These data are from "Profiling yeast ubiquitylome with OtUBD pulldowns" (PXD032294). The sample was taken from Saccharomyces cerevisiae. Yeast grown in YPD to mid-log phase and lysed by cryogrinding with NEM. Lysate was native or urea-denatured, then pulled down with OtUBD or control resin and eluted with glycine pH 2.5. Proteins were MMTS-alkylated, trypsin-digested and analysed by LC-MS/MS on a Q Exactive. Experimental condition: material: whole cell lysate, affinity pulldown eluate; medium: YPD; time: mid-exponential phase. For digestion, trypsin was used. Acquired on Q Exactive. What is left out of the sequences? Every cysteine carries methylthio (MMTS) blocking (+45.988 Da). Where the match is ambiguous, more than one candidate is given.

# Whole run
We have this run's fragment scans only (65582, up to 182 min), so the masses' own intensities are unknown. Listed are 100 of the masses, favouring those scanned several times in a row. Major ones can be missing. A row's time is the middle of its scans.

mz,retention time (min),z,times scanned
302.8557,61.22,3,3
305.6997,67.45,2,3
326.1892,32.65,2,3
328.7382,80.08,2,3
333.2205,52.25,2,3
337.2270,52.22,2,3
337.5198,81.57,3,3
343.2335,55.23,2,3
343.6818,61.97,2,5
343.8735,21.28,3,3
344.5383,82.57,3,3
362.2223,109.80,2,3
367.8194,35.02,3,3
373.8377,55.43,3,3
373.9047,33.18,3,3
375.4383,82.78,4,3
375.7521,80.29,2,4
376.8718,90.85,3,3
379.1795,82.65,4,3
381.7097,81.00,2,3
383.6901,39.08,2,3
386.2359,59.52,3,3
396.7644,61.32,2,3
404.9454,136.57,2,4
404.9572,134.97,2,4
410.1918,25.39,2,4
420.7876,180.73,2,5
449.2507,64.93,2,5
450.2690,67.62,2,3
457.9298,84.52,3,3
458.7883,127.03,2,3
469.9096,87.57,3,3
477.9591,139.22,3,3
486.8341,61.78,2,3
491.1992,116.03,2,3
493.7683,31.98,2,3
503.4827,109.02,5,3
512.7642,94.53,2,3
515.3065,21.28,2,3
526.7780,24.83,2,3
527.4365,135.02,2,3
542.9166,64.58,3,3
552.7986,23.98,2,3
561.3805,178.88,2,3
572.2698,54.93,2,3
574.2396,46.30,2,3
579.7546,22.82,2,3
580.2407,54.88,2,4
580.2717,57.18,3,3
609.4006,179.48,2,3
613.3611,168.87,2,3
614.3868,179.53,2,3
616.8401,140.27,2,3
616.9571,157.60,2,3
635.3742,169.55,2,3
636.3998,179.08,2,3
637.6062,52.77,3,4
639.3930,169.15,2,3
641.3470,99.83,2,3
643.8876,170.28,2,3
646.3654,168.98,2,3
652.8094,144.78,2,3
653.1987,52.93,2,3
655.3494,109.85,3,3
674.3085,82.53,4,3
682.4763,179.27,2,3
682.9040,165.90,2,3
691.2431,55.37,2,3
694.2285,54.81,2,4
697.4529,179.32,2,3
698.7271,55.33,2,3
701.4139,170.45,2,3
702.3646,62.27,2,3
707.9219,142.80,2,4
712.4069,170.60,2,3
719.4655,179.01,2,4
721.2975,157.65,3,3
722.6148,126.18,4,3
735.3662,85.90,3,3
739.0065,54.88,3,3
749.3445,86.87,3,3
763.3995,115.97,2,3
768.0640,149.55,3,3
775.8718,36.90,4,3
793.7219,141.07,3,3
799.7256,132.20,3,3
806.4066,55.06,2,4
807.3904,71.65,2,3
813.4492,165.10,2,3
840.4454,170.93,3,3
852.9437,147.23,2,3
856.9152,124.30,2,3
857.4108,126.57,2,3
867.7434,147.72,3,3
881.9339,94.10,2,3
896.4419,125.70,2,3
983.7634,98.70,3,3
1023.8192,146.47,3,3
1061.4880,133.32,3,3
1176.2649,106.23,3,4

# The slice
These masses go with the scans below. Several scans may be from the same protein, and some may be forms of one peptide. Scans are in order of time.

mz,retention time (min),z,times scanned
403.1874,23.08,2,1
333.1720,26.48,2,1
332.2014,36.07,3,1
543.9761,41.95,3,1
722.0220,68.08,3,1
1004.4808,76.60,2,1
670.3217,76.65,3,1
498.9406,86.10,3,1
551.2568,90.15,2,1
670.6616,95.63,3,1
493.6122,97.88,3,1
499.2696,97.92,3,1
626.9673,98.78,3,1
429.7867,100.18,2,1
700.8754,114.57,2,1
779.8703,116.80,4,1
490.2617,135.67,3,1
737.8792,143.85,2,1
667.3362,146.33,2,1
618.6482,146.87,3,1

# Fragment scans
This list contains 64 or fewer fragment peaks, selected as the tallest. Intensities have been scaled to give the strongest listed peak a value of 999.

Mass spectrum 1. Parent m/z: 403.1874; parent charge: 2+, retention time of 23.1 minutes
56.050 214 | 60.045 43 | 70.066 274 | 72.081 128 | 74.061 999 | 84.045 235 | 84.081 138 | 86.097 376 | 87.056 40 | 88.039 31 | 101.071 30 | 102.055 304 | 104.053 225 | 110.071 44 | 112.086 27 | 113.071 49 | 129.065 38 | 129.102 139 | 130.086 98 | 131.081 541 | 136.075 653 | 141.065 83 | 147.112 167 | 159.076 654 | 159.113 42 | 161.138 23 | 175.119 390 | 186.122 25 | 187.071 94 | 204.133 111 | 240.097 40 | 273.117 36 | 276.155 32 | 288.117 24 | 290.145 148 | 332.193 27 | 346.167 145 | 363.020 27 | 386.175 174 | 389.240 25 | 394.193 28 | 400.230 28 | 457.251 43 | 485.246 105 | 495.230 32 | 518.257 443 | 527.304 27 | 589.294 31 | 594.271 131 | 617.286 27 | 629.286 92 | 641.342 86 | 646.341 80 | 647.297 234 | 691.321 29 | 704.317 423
Fragment assignments: 175.119 = y1 +R, 290.145 = y2 +D, 518.257 = y4 +DI, 647.297 = y5 +E, 704.317 = y6 +G, 159.076 = b2 +TG, 288.117 = b3 +E, 273.117 = y2-NH3, 629.286 = y5-H2O, 141.065 = b2-H2O, 74.061 = a1, 131.081 = a2, 187.071 = int GE, 84.045 = E-H2O immonium, 86.097 = L/I immonium, 88.039 = D immonium, 102.055 = E immonium, 112.086 = R-NH3 immonium
Sequences that fit:
#1 TGEDIDR (0.99)
Protein: Protein YIP5 (YIP5, P53108)

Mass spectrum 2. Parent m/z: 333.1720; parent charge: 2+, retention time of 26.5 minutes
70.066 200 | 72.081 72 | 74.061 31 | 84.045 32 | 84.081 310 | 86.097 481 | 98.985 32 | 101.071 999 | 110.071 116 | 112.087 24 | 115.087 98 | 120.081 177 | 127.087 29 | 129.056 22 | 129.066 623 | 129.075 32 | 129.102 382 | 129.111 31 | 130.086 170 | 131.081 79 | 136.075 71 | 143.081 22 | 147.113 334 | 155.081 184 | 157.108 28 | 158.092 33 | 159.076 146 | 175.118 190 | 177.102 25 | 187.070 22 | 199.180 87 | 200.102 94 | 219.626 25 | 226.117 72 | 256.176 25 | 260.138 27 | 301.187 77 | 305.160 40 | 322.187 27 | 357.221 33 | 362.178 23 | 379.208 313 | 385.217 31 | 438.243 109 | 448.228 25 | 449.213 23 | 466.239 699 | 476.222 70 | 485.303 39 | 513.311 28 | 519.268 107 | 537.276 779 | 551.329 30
Fragment assignments: 175.118 = y1 +R, 322.187 = y2 +F, 379.208 = y3 +G, 466.239 = y4 +S, 537.276 = y5 +A, 129.066 = b2 +GA, 200.102 = b3 +A, 157.108 = y1-H2O, 158.092 = y1-NH3, 305.160 = y2-NH3, 362.178 = y3-NH3, 448.228 = y4-H2O, 449.213 = y4-NH3, 519.268 = y5-H2O, 260.138 = y5-H2O++, 101.071 = a2, 115.087 = int AA-CO, 131.081 = int AS-CO, 143.081 = int AA, 159.076 = int AS, 112.087 = R-NH3 immonium, 120.081 = F immonium
Sequences that fit:
#1 GAASGFR (0.99)
Protein: Protein HLJ1 (HLJ1, P48353)

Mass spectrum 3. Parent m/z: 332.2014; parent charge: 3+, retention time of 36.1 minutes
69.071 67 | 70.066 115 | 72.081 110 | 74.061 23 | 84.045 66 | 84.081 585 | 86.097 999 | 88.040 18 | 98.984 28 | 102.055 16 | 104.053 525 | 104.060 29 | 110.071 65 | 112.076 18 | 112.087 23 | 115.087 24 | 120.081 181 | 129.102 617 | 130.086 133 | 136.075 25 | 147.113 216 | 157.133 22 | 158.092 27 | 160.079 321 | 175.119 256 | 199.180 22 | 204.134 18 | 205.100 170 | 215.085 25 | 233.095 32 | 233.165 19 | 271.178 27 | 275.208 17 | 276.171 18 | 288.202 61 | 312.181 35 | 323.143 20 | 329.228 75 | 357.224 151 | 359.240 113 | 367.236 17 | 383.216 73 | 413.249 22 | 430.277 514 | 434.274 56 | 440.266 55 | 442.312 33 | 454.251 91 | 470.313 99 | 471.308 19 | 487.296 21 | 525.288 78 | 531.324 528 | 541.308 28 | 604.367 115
Fragment assignments: 175.119 = y1 +R, 312.181 = y2 +H, 383.216 = y3 +A, 454.251 = y4 +A, 525.288 = y5 +A, 357.224 = b3 +RSI, 470.313 = b4 +L, 271.178 = b5++ +A, 158.092 = y1-NH3, 329.228 = a3, 442.312 = a4, 86.097 = L/I immonium, 110.071 = H immonium, 112.087 = R-NH3 immonium
Sequences that fit:
#1 RSILAAAHR (0.99)
Protein: Proteasome subunit beta type-5 (PRE2, P30656)

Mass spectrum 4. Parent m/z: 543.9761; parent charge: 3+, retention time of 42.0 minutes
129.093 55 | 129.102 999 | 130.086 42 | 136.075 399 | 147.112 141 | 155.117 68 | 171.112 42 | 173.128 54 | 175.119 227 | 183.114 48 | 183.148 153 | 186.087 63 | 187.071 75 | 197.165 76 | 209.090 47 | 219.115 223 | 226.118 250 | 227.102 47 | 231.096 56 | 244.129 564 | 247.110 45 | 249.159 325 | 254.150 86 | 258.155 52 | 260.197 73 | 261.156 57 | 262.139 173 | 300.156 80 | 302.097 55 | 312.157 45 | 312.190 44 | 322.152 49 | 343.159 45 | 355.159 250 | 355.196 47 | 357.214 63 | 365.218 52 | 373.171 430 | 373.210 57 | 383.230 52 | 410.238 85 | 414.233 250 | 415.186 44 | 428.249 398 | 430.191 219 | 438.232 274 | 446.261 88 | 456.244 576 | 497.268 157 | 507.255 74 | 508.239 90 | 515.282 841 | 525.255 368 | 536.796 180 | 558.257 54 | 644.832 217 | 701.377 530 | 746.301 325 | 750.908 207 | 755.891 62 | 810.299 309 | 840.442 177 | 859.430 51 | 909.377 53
Fragment assignments: 175.119 = y1 +R, 258.155 = y4++ +PSR, 536.796 = y9++, 644.832 = y11++ +TD, 701.377 = y12++ +L, 750.908 = y13++ +V, 373.210 = b7++
Sequences that fit:
#1 KVLTDSTQIQPSRR with an M+1 precursor (0.90)
Protein: Protein JSN1 (JSN1, P47135)

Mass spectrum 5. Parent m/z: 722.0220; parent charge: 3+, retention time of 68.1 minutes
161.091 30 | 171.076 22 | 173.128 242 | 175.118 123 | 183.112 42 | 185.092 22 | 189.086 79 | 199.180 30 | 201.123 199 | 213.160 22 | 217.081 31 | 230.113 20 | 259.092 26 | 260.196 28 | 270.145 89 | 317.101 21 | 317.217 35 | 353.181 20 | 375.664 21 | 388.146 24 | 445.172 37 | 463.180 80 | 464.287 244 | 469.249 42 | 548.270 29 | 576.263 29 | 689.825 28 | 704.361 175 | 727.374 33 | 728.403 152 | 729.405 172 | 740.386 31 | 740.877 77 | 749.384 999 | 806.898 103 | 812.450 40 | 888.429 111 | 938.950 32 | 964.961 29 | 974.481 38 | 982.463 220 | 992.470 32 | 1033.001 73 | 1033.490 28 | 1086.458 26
Fragment assignments: 175.118 = y1 +R, 749.384 = y13++, 806.898 = y14++ +D, 888.429 = y15++ +Y, 938.950 = y16++ +T, 982.463 = y17++ +S, 1033.001 = y18++ +T, 201.123 = b2 +VT, 740.386 = y13-H2O++, 740.877 = y13-NH3++, 183.112 = b2-H2O, 270.145 = b3-H2O, 173.128 = a2, 161.091 = int TS-CO, 171.076 = int TS-H2O, 189.086 = int TS
Sequences that fit:
#1 VTSTYDPTTNYSSTTTLRR (0.90)
Protein: Phosphatidylinositol 4,5-bisphosphate 5-phosphatase INP54 (INP54, Q08227)

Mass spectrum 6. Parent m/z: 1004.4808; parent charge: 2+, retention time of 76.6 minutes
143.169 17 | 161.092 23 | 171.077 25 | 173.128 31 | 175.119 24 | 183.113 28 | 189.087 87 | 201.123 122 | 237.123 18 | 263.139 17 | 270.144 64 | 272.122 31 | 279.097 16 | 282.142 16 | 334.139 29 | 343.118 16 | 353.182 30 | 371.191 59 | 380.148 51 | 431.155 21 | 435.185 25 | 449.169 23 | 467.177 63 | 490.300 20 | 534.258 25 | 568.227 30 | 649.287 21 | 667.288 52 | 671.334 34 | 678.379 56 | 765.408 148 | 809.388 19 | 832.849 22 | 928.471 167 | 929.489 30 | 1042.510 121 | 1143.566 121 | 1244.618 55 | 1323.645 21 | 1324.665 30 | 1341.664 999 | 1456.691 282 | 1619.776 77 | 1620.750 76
Against scan 5, this peptide measures about 156.10 Da lighter. Shared peaks include that scan's b2 and y1. Moved by the same mass, divided by the ion's charge: that scan's y13++ to 671.334 (y12++ here).
Fragment assignments: 175.119 = y1 +R, 490.300 = y4 +TTL, 678.379 = y6 +ST, 765.408 = y7 +S, 928.471 = y8 +Y, 1042.510 = y9 +N, 1143.566 = y10 +T, 1244.618 = y11 +T, 1341.664 = y12 +P, 671.334 = y12++, 1456.691 = y13 +D, 1619.776 = y14 +Y, 201.123 = b2 +VT, 667.288 = b6, 1323.645 = y12-H2O, 183.113 = b2-H2O, 270.144 = b3-H2O, 371.191 = b4-H2O, 534.258 = b5-H2O, 649.287 = b6-H2O, 173.128 = a2, 161.092 = int TS-CO, 171.077 = int TS-H2O, 189.087 = int TS, 279.097 = int YD, 380.148 = int TYD, 467.177 = int STYD
Sequences that fit:
#1 VTSTYDPTTNYSSTTTLR (0.99)
Protein: Phosphatidylinositol 4,5-bisphosphate 5-phosphatase INP54 (INP54, Q08227)

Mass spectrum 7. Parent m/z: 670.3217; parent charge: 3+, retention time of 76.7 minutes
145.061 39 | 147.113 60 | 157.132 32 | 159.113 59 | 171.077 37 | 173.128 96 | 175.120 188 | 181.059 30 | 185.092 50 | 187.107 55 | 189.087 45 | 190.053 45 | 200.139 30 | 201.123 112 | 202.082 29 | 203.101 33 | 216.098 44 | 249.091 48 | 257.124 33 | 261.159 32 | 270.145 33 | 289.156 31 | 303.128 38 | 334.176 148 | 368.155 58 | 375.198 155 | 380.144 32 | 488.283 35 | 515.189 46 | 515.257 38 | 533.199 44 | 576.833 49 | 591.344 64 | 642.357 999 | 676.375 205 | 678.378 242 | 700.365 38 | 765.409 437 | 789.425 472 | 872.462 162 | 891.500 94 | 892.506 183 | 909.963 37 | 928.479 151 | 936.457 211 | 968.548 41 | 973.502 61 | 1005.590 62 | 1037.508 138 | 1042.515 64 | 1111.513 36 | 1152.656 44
Fragment assignments: 175.120 = y1 +R, 591.344 = y5, 678.378 = y6 +S, 765.409 = y7 +S, 928.479 = y8 +Y, 1042.515 = y9 +N, 201.123 = b2 +VT, 270.145 = b3-H2O, 173.128 = a2, 380.144 = int TYD
Sequences that fit:
#1 VTSTYDPTTNYSSTTTLR with an M+1 precursor (0.85)
Protein: Phosphatidylinositol 4,5-bisphosphate 5-phosphatase INP54 (INP54, Q08227)

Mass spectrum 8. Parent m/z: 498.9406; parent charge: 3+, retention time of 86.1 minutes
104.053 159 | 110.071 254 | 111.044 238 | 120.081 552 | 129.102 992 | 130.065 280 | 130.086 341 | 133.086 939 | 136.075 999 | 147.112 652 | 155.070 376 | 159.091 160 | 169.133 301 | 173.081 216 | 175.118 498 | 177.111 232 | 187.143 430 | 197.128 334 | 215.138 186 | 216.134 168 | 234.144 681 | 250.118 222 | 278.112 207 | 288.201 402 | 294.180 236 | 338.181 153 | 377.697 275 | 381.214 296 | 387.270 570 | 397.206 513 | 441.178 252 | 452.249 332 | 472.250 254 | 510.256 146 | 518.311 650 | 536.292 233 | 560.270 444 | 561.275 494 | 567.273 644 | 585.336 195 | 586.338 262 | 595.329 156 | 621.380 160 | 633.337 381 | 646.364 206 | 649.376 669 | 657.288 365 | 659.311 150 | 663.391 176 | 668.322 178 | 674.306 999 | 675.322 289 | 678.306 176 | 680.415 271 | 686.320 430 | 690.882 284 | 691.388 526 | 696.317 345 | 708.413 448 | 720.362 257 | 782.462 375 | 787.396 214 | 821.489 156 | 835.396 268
Fragment assignments: 147.112 = y1 +K, 234.144 = y2 +S, 397.206 = y3 +Y, 560.270 = y4 +Y, 674.306 = y5 +N, 787.396 = y6 +I, 690.882 = y12++, 595.329 = b6, 708.413 = b7 +L, 821.489 = b8 +I, 129.102 = y1-H2O, 130.086 = y1-NH3, 216.134 = y2-H2O, 657.288 = y5-NH3, 691.388 = b7-NH3, 680.415 = a7, 441.178 = int NYY, 136.075 = Y immonium
Sequences that fit:
#1 NGLRPGLINYYSK (0.99)
Protein: Protein YIP5 (YIP5, P53108)

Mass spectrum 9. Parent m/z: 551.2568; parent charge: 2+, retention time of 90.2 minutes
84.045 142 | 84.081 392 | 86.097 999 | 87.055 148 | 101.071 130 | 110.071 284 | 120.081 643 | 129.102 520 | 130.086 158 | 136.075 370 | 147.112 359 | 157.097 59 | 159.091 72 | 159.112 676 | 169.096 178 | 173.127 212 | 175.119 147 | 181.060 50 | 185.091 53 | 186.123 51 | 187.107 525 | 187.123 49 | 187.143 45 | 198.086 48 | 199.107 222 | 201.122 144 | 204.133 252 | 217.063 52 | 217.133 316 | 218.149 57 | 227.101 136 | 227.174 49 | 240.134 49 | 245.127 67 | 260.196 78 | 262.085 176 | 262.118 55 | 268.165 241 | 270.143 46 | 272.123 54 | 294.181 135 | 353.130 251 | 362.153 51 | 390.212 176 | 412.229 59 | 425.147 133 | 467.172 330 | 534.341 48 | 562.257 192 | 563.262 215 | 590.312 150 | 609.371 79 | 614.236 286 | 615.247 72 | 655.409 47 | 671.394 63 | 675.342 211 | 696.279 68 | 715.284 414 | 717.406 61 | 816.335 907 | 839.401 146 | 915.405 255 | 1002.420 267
Fragment assignments: 147.112 = y1 +K, 204.133 = y2 +G, 353.130 = y3 +C, 467.172 = y4 +N, 614.236 = y5 +F, 715.284 = y6 +T, 816.335 = y7 +T, 915.405 = y8 +V, 187.107 = b2 +VS, 129.102 = y1-H2O, 130.086 = y1-NH3, 186.123 = y2-H2O, 169.096 = b2-H2O, 268.165 = b3-H2O, 159.112 = a2, 173.127 = int VT-CO, 201.122 = int VT, 262.118 = int FN, 84.081 = K-NH3 immonium, 87.055 = N immonium, 120.081 = F immonium
Sequences that fit:
#1 VSVTTFNCGK (0.99)
Protein: Phosphatidylinositol 4,5-bisphosphate 5-phosphatase INP54 (INP54, Q08227)

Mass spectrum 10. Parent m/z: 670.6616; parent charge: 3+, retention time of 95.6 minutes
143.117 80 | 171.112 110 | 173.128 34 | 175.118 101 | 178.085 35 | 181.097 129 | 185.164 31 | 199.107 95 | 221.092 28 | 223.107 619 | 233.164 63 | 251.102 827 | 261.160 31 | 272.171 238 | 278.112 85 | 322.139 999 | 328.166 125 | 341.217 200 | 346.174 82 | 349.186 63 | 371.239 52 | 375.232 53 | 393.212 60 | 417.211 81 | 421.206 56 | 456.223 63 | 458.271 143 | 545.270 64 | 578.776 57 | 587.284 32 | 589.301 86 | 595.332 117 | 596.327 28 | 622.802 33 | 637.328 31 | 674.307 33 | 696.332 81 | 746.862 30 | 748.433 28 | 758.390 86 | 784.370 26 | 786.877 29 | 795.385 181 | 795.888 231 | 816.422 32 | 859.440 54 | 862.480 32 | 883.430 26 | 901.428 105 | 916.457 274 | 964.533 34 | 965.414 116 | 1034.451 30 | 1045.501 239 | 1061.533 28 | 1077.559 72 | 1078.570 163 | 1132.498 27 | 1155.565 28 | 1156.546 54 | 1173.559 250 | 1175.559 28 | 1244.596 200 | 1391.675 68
Fragment assignments: 175.118 = y1 +R, 272.171 = y2 +P, 371.239 = y3 +V, 458.271 = y4 +S, 595.332 = y5 +H, 758.390 = y6 +Y, 859.440 = y7 +T, 916.457 = y8 +G, 1045.501 = y9 +E, 1173.559 = y10 +Q, 587.284 = y10++, 1244.596 = y11 +A, 622.802 = y11++, 1391.675 = y12 +F, 696.332 = y12++, 746.862 = y13++ +T, 795.385 = y14++ +P, 251.102 = b2 +SY, 322.139 = b3 +A, 421.206 = b4 +V, 578.776 = y10-NH3++, 786.877 = y14-NH3++, 223.107 = a2, 393.212 = a4, 143.117 = int AV-CO, 171.112 = int AV, 181.097 = int PT-H2O, 199.107 = int PT, 328.166 = int PTF-H2O, 346.174 = int PTF, 417.211 = int PTFA, 545.270 = int PTFAQ, 674.307 = int PTFAQE, 795.888 = y14++ isotope
Sequences that fit:
#1 SYAVPTFAQEGTYHSVPR (0.99)
Protein: Phosphatidylinositol 4,5-bisphosphate 5-phosphatase INP54 (INP54, Q08227)

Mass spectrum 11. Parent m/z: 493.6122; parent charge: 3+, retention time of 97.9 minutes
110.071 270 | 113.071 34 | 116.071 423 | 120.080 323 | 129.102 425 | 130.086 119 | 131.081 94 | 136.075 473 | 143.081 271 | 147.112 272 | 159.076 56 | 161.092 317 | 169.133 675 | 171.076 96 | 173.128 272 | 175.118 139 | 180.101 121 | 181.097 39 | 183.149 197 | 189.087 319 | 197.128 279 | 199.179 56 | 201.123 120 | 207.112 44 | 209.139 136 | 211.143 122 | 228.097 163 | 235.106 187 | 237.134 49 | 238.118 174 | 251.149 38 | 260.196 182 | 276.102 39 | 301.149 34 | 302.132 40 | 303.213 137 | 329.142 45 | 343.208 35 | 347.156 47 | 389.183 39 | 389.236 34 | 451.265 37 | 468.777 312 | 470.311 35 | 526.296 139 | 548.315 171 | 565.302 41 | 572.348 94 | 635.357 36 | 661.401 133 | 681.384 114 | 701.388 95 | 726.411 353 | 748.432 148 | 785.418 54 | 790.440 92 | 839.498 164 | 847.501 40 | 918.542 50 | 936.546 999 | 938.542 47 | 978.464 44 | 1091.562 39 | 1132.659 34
Fragment assignments: 147.112 = y1 +K, 389.236 = y3 +IE, 526.296 = y4 +H, 726.411 = y6 +SL, 839.498 = y7 +L, 936.546 = y8 +P, 468.777 = y8++, 1132.659 = y10 +PV, 189.087 = b2 +ST, 347.156 = b4 +GT, 129.102 = y1-H2O, 130.086 = y1-NH3, 918.542 = y8-H2O, 171.076 = b2-H2O, 228.097 = b3-H2O, 329.142 = b4-H2O, 161.092 = a2, 451.265 = int LSLH, 548.315 = int PLSLH, 661.401 = int PLSLHI, 110.071 = H immonium
Sequences that fit:
#1 STGTPVPLSLHIEK (0.98)
Protein: Phosphatidylinositol 4,5-bisphosphate 5-phosphatase INP54 (INP54, Q08227)

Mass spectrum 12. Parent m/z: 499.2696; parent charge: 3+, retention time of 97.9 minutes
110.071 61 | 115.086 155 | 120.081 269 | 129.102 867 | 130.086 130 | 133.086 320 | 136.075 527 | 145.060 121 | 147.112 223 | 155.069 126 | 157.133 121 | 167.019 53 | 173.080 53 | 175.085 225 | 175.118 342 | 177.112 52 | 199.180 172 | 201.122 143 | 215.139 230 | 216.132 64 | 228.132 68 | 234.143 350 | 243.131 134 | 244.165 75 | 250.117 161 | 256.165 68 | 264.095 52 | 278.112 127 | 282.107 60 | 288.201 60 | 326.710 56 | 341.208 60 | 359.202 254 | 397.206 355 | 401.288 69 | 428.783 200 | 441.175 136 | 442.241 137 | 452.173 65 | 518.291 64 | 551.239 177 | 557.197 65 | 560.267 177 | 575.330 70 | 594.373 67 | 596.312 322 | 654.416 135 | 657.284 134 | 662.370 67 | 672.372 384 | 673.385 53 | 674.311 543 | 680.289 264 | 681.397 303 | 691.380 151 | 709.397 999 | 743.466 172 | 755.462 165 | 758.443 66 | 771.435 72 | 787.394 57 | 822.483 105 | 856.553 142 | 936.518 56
Against scan 8, the neutral mass is about 0.99 Da heavier. Recurring here: that scan's y1, y2, y3, y4, y5 and y6. Moved by the same mass: scan 8's b6 to 596.312, b7 to 709.397, b8 to 822.483.
Fragment assignments: 147.112 = y1 +K, 234.143 = y2 +S, 397.206 = y3 +Y, 560.267 = y4 +Y, 674.311 = y5 +N, 787.394 = y6 +I, 662.370 = y11++, 442.241 = b4, 596.312 = b6 +PG, 709.397 = b7 +L, 822.483 = b8 +I, 936.518 = b9 +N, 129.102 = y1-H2O, 130.086 = y1-NH3, 216.132 = y2-H2O, 657.284 = y5-NH3, 691.380 = b7-H2O, 145.060 = a2, 681.397 = a7, 441.175 = int NYY, 136.075 = Y immonium
Sequences that fit:
#1 N[+0.9840]GLRPGLINYYSK (0.95)
Protein: Protein YIP5 (YIP5, P53108)

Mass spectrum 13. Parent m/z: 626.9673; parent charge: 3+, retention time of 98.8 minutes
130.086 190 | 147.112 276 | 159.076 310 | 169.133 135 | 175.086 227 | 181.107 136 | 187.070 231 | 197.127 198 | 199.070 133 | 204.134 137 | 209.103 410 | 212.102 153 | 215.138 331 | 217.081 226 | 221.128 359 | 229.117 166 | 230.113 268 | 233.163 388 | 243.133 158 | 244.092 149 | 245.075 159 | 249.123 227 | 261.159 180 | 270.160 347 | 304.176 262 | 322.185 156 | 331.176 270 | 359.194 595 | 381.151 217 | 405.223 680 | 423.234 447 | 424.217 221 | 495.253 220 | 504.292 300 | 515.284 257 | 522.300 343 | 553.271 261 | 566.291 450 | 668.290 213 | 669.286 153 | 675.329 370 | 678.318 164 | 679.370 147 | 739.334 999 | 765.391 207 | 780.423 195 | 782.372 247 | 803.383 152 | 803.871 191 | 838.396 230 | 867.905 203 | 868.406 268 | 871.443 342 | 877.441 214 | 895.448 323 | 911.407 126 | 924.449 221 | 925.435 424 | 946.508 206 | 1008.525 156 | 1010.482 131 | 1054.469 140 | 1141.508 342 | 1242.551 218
Fragment assignments: 147.112 = y1 +K, 359.194 = y3 +PD, 553.271 = y5 +GH, 739.334 = y7 +GE, 838.396 = y8 +V, 925.435 = y9 +S, 1054.469 = y10 +E, 1141.508 = y11 +S, 1242.551 = y12 +T, 230.113 = b3 +AGT, 130.086 = y1-NH3, 212.102 = b3-H2O, 244.092 = int GEG, 381.151 = int GEGH
Sequences that fit:
#1 AGTFLFTSESVGEGHPDK (0.99)
Protein: S-adenosylmethionine synthase 1 (SAM1, P10659)

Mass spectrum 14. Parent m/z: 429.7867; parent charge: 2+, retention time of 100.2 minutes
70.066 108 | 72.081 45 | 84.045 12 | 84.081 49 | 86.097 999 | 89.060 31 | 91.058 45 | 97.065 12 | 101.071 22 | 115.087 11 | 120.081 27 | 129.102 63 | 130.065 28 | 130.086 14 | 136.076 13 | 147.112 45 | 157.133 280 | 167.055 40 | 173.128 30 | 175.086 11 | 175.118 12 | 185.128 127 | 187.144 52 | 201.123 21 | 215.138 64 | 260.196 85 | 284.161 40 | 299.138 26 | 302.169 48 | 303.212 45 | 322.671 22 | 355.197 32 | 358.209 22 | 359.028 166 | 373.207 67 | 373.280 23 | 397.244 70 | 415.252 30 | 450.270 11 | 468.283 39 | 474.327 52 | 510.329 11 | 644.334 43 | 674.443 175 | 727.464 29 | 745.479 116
Fragment assignments: 147.112 = y1 +K, 260.196 = y2 +L, 373.280 = y3 +I, 474.327 = y4 +T, 674.443 = y6 +SL, 745.479 = y7 +A, 185.128 = b2 +LA, 129.102 = y1-H2O, 130.086 = y1-NH3, 727.464 = y7-H2O, 468.283 = b5-H2O, 157.133 = a2, 173.128 = int SL-CO, 187.144 = int LT-CO, 201.123 = int SL, 215.138 = int LT, 284.161 = int SLT-H2O, 302.169 = int SLT, 373.207 = int ASLT, 415.252 = int SLTI, 84.081 = K-NH3 immonium, 86.097 = L/I immonium
Sequences that fit:
#1 LASLTILK (0.99)
Protein: Protein JSN1 (JSN1, P47135)

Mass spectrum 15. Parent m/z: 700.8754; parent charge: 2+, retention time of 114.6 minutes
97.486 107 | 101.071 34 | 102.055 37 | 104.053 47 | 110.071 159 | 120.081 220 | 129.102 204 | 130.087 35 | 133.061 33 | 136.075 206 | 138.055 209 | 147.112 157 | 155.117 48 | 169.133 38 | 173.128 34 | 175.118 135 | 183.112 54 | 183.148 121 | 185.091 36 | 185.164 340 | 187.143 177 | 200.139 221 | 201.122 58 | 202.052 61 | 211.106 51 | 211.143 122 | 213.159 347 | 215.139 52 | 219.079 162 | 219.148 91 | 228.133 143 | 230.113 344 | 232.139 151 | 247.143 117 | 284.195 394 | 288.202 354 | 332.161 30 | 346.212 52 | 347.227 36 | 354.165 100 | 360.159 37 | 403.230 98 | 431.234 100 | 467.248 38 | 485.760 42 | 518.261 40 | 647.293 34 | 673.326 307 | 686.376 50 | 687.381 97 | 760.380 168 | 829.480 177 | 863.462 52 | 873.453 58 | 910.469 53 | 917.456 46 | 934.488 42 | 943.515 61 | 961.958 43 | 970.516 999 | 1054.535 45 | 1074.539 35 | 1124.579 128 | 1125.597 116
Fragment assignments: 175.118 = y1 +R, 288.202 = y2 +L, 403.230 = y3 +D, 518.261 = y4 +D, 647.293 = y5 +E, 760.380 = y6 +L, 873.453 = y7 +L, 970.516 = y8 +P, 485.760 = y8++, 213.159 = b2 +VL, 284.195 = b3 +A, 431.234 = b4 +M[+15.9949], 185.164 = a2, 332.161 = int LAM[+15.9949], 102.055 = E immonium, 104.053 = M immonium
Sequences that fit:
#1 VLAM[+15.9949]PLLEDDLR (0.99)
Protein: Protein JSN1 (JSN1, P47135)

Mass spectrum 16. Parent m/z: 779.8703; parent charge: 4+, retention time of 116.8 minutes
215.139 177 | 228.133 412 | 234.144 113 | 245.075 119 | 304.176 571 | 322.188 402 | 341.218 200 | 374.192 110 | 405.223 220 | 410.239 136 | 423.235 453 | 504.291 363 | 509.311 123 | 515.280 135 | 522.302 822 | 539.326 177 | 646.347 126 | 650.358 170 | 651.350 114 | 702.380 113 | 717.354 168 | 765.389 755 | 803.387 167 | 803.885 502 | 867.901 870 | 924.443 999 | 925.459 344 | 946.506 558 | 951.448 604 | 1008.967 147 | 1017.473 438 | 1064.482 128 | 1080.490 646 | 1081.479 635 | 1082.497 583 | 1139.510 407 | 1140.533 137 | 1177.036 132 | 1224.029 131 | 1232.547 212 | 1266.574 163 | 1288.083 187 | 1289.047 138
Fragment assignments: -
Sequences that fit: unassigned

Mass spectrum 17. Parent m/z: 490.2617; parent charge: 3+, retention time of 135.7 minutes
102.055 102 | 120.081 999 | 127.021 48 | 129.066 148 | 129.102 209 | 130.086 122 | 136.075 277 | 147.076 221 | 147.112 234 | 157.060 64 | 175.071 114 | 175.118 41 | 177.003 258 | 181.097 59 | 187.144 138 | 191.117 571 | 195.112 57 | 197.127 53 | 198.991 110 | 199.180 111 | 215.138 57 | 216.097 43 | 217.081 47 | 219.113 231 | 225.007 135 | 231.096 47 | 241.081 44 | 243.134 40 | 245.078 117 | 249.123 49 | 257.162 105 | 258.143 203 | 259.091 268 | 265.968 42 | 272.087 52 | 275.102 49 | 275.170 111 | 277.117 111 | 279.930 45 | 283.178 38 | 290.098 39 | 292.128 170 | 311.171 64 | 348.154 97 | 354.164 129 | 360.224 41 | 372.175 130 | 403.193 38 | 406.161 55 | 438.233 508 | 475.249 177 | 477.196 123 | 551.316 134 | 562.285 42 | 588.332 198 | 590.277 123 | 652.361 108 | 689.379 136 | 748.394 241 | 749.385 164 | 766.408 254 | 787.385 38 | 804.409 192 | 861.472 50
Fragment assignments: 147.112 = y1 +K, 275.170 = y2 +Q, 438.233 = y3 +Y, 551.316 = y4 +I, 652.361 = y5 +T, 766.408 = y6 +N, 219.113 = b2 +AF, 348.154 = b3 +E, 477.196 = b4 +E, 590.277 = b5 +L, 129.102 = y1-H2O, 130.086 = y1-NH3, 257.162 = y2-H2O, 258.143 = y2-NH3, 748.394 = y6-H2O, 749.385 = y6-NH3, 861.472 = y7-H2O, 191.117 = a2, 562.285 = a5, 187.144 = int TI-CO, 197.127 = int TI-H2O, 215.138 = int TI, 216.097 = int NT, 231.096 = int EE-CO, 241.081 = int EE-H2O, 243.134 = int EL, 249.123 = int FE-CO, 259.091 = int EE, 277.117 = int FE, 292.128 = int YQ, 354.164 = int EEL-H2O, 372.175 = int EEL, 406.161 = int FEE, 102.055 = E immonium, 120.081 = F immonium, 136.075 = Y immonium
Sequences that fit:
#1 AFEELINTIYQK (0.99)
Protein: GTP-binding protein YPT31/YPT8 (YPT31, P38555)

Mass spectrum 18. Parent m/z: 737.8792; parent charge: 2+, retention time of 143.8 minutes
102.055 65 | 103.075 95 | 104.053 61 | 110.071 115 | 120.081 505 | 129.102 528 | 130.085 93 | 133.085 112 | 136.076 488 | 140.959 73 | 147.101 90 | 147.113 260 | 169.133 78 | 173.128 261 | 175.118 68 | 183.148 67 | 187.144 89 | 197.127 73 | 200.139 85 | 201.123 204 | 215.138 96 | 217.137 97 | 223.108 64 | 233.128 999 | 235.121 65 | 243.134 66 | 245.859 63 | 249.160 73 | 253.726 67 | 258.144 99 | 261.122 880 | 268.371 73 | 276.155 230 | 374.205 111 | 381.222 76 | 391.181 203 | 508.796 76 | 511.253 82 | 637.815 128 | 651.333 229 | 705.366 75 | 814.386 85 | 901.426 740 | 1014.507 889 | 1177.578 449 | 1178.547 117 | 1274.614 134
Fragment assignments: 147.113 = y1 +K, 276.155 = y2 +E, 391.181 = y3 +D, 651.333 = y5 +FI, 814.386 = y6 +Y, 901.426 = y7 +S, 1014.507 = y8 +L, 1177.578 = y9 +Y, 1274.614 = y10 +P, 637.815 = y10++, 201.123 = b2 +LS, 129.102 = y1-H2O, 130.085 = y1-NH3, 258.144 = y2-H2O, 173.128 = a2, 233.128 = int PY-CO, 261.122 = int PY, 374.205 = int PYL, 511.253 = int LSYF, 102.055 = E immonium, 120.081 = F immonium, 136.076 = Y immonium
Sequences that fit:
#1 LSPYLSYFIDEK (0.99)
Protein: Exocyst complex component SEC15 (SEC15, P22224)

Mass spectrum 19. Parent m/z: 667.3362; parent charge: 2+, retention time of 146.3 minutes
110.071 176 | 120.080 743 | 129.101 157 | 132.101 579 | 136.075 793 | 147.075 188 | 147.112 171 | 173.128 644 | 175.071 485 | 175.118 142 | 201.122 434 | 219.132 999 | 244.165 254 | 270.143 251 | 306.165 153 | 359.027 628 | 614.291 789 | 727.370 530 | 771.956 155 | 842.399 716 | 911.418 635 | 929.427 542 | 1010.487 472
Fragment assignments: 132.101 = y1 +L, 219.132 = y2 +S, 306.165 = y3 +S, 201.122 = b2 +SL, 614.291 = b5 +EHF, 727.370 = b6 +I, 842.399 = b7 +D, 929.427 = b8 +S, 911.418 = b8-H2O, 1010.487 = b9-H2O, 173.128 = a2, 147.075 = int SS-CO, 175.071 = int SS, 110.071 = H immonium, 120.080 = F immonium
Sequences that fit:
#1 SLEHFIDSVSSL (0.99)
Protein: Anthranilate phosphoribosyltransferase (TRP4, P07285)

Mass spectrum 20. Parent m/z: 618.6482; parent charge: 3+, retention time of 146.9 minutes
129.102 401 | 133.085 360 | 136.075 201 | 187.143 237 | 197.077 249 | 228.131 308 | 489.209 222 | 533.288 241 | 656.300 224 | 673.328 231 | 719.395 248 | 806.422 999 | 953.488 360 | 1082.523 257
Fragment assignments: 533.288 = y5, 719.395 = y7 +SV, 806.422 = y8 +S, 953.488 = y9 +F, 1082.523 = y10 +E, 228.131 = b2 +NL, 489.209 = b4 +NM[+15.9949], 673.328 = b6 +AL, 129.102 = y1-H2O, 656.300 = b6-NH3
Sequences that fit:
#1 NLNM[+15.9949]ALVEFSSVESAVK (0.99)
Protein: Protein JSN1 (JSN1, P47135)

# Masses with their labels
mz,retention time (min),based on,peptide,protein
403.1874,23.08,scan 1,TGEDIDR,YIP5
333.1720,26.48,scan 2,GAASGFR,HLJ1
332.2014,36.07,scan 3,RSILAAAHR,PRE2
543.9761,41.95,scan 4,KVLTDSTQIQPSRR with an M+1 precursor,JSN1
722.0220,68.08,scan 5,VTSTYDPTTNYSSTTTLRR,INP54
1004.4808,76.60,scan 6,VTSTYDPTTNYSSTTTLR,INP54
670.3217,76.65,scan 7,VTSTYDPTTNYSSTTTLR with an M+1 precursor,INP54
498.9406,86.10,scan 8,NGLRPGLINYYSK,YIP5
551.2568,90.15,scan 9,VSVTTFNCGK,INP54
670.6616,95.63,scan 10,SYAVPTFAQEGTYHSVPR,INP54
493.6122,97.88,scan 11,STGTPVPLSLHIEK,INP54
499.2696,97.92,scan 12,N[+0.9840]GLRPGLINYYSK,YIP5
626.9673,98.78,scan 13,AGTFLFTSESVGEGHPDK,SAM1
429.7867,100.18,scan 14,LASLTILK,JSN1
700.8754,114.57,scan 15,VLAM[+15.9949]PLLEDDLR,JSN1
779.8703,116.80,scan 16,unknown,-
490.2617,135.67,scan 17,AFEELINTIYQK,YPT31
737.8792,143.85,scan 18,LSPYLSYFIDEK,SEC15
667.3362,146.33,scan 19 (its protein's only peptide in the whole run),SLEHFIDSVSSL,TRP4 (rests on one peptide)
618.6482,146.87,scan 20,NLNM[+15.9949]ALVEFSSVESAVK,JSN1

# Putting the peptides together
- Scans 1, 8 and 12: 2 peptides of Protein YIP5 (YIP5, P53108). These scans cover residues 87-99 and 167-173 of its 310 residues.
- Scans 4, 14, 15 and 20: 4 peptides of Protein JSN1 (JSN1, P47135). These scans cover residues 386-402, 814-821, 871-882 and 891-904 of its 1091 residues.
- Scans 5, 6, 7, 9, 10 and 11: 5 peptides of Phosphatidylinositol 4,5-bisphosphate 5-phosphatase INP54 (INP54, Q08227). These scans cover residues 8-17, 209-227, 287-304 and 325-338 of its 384 residues.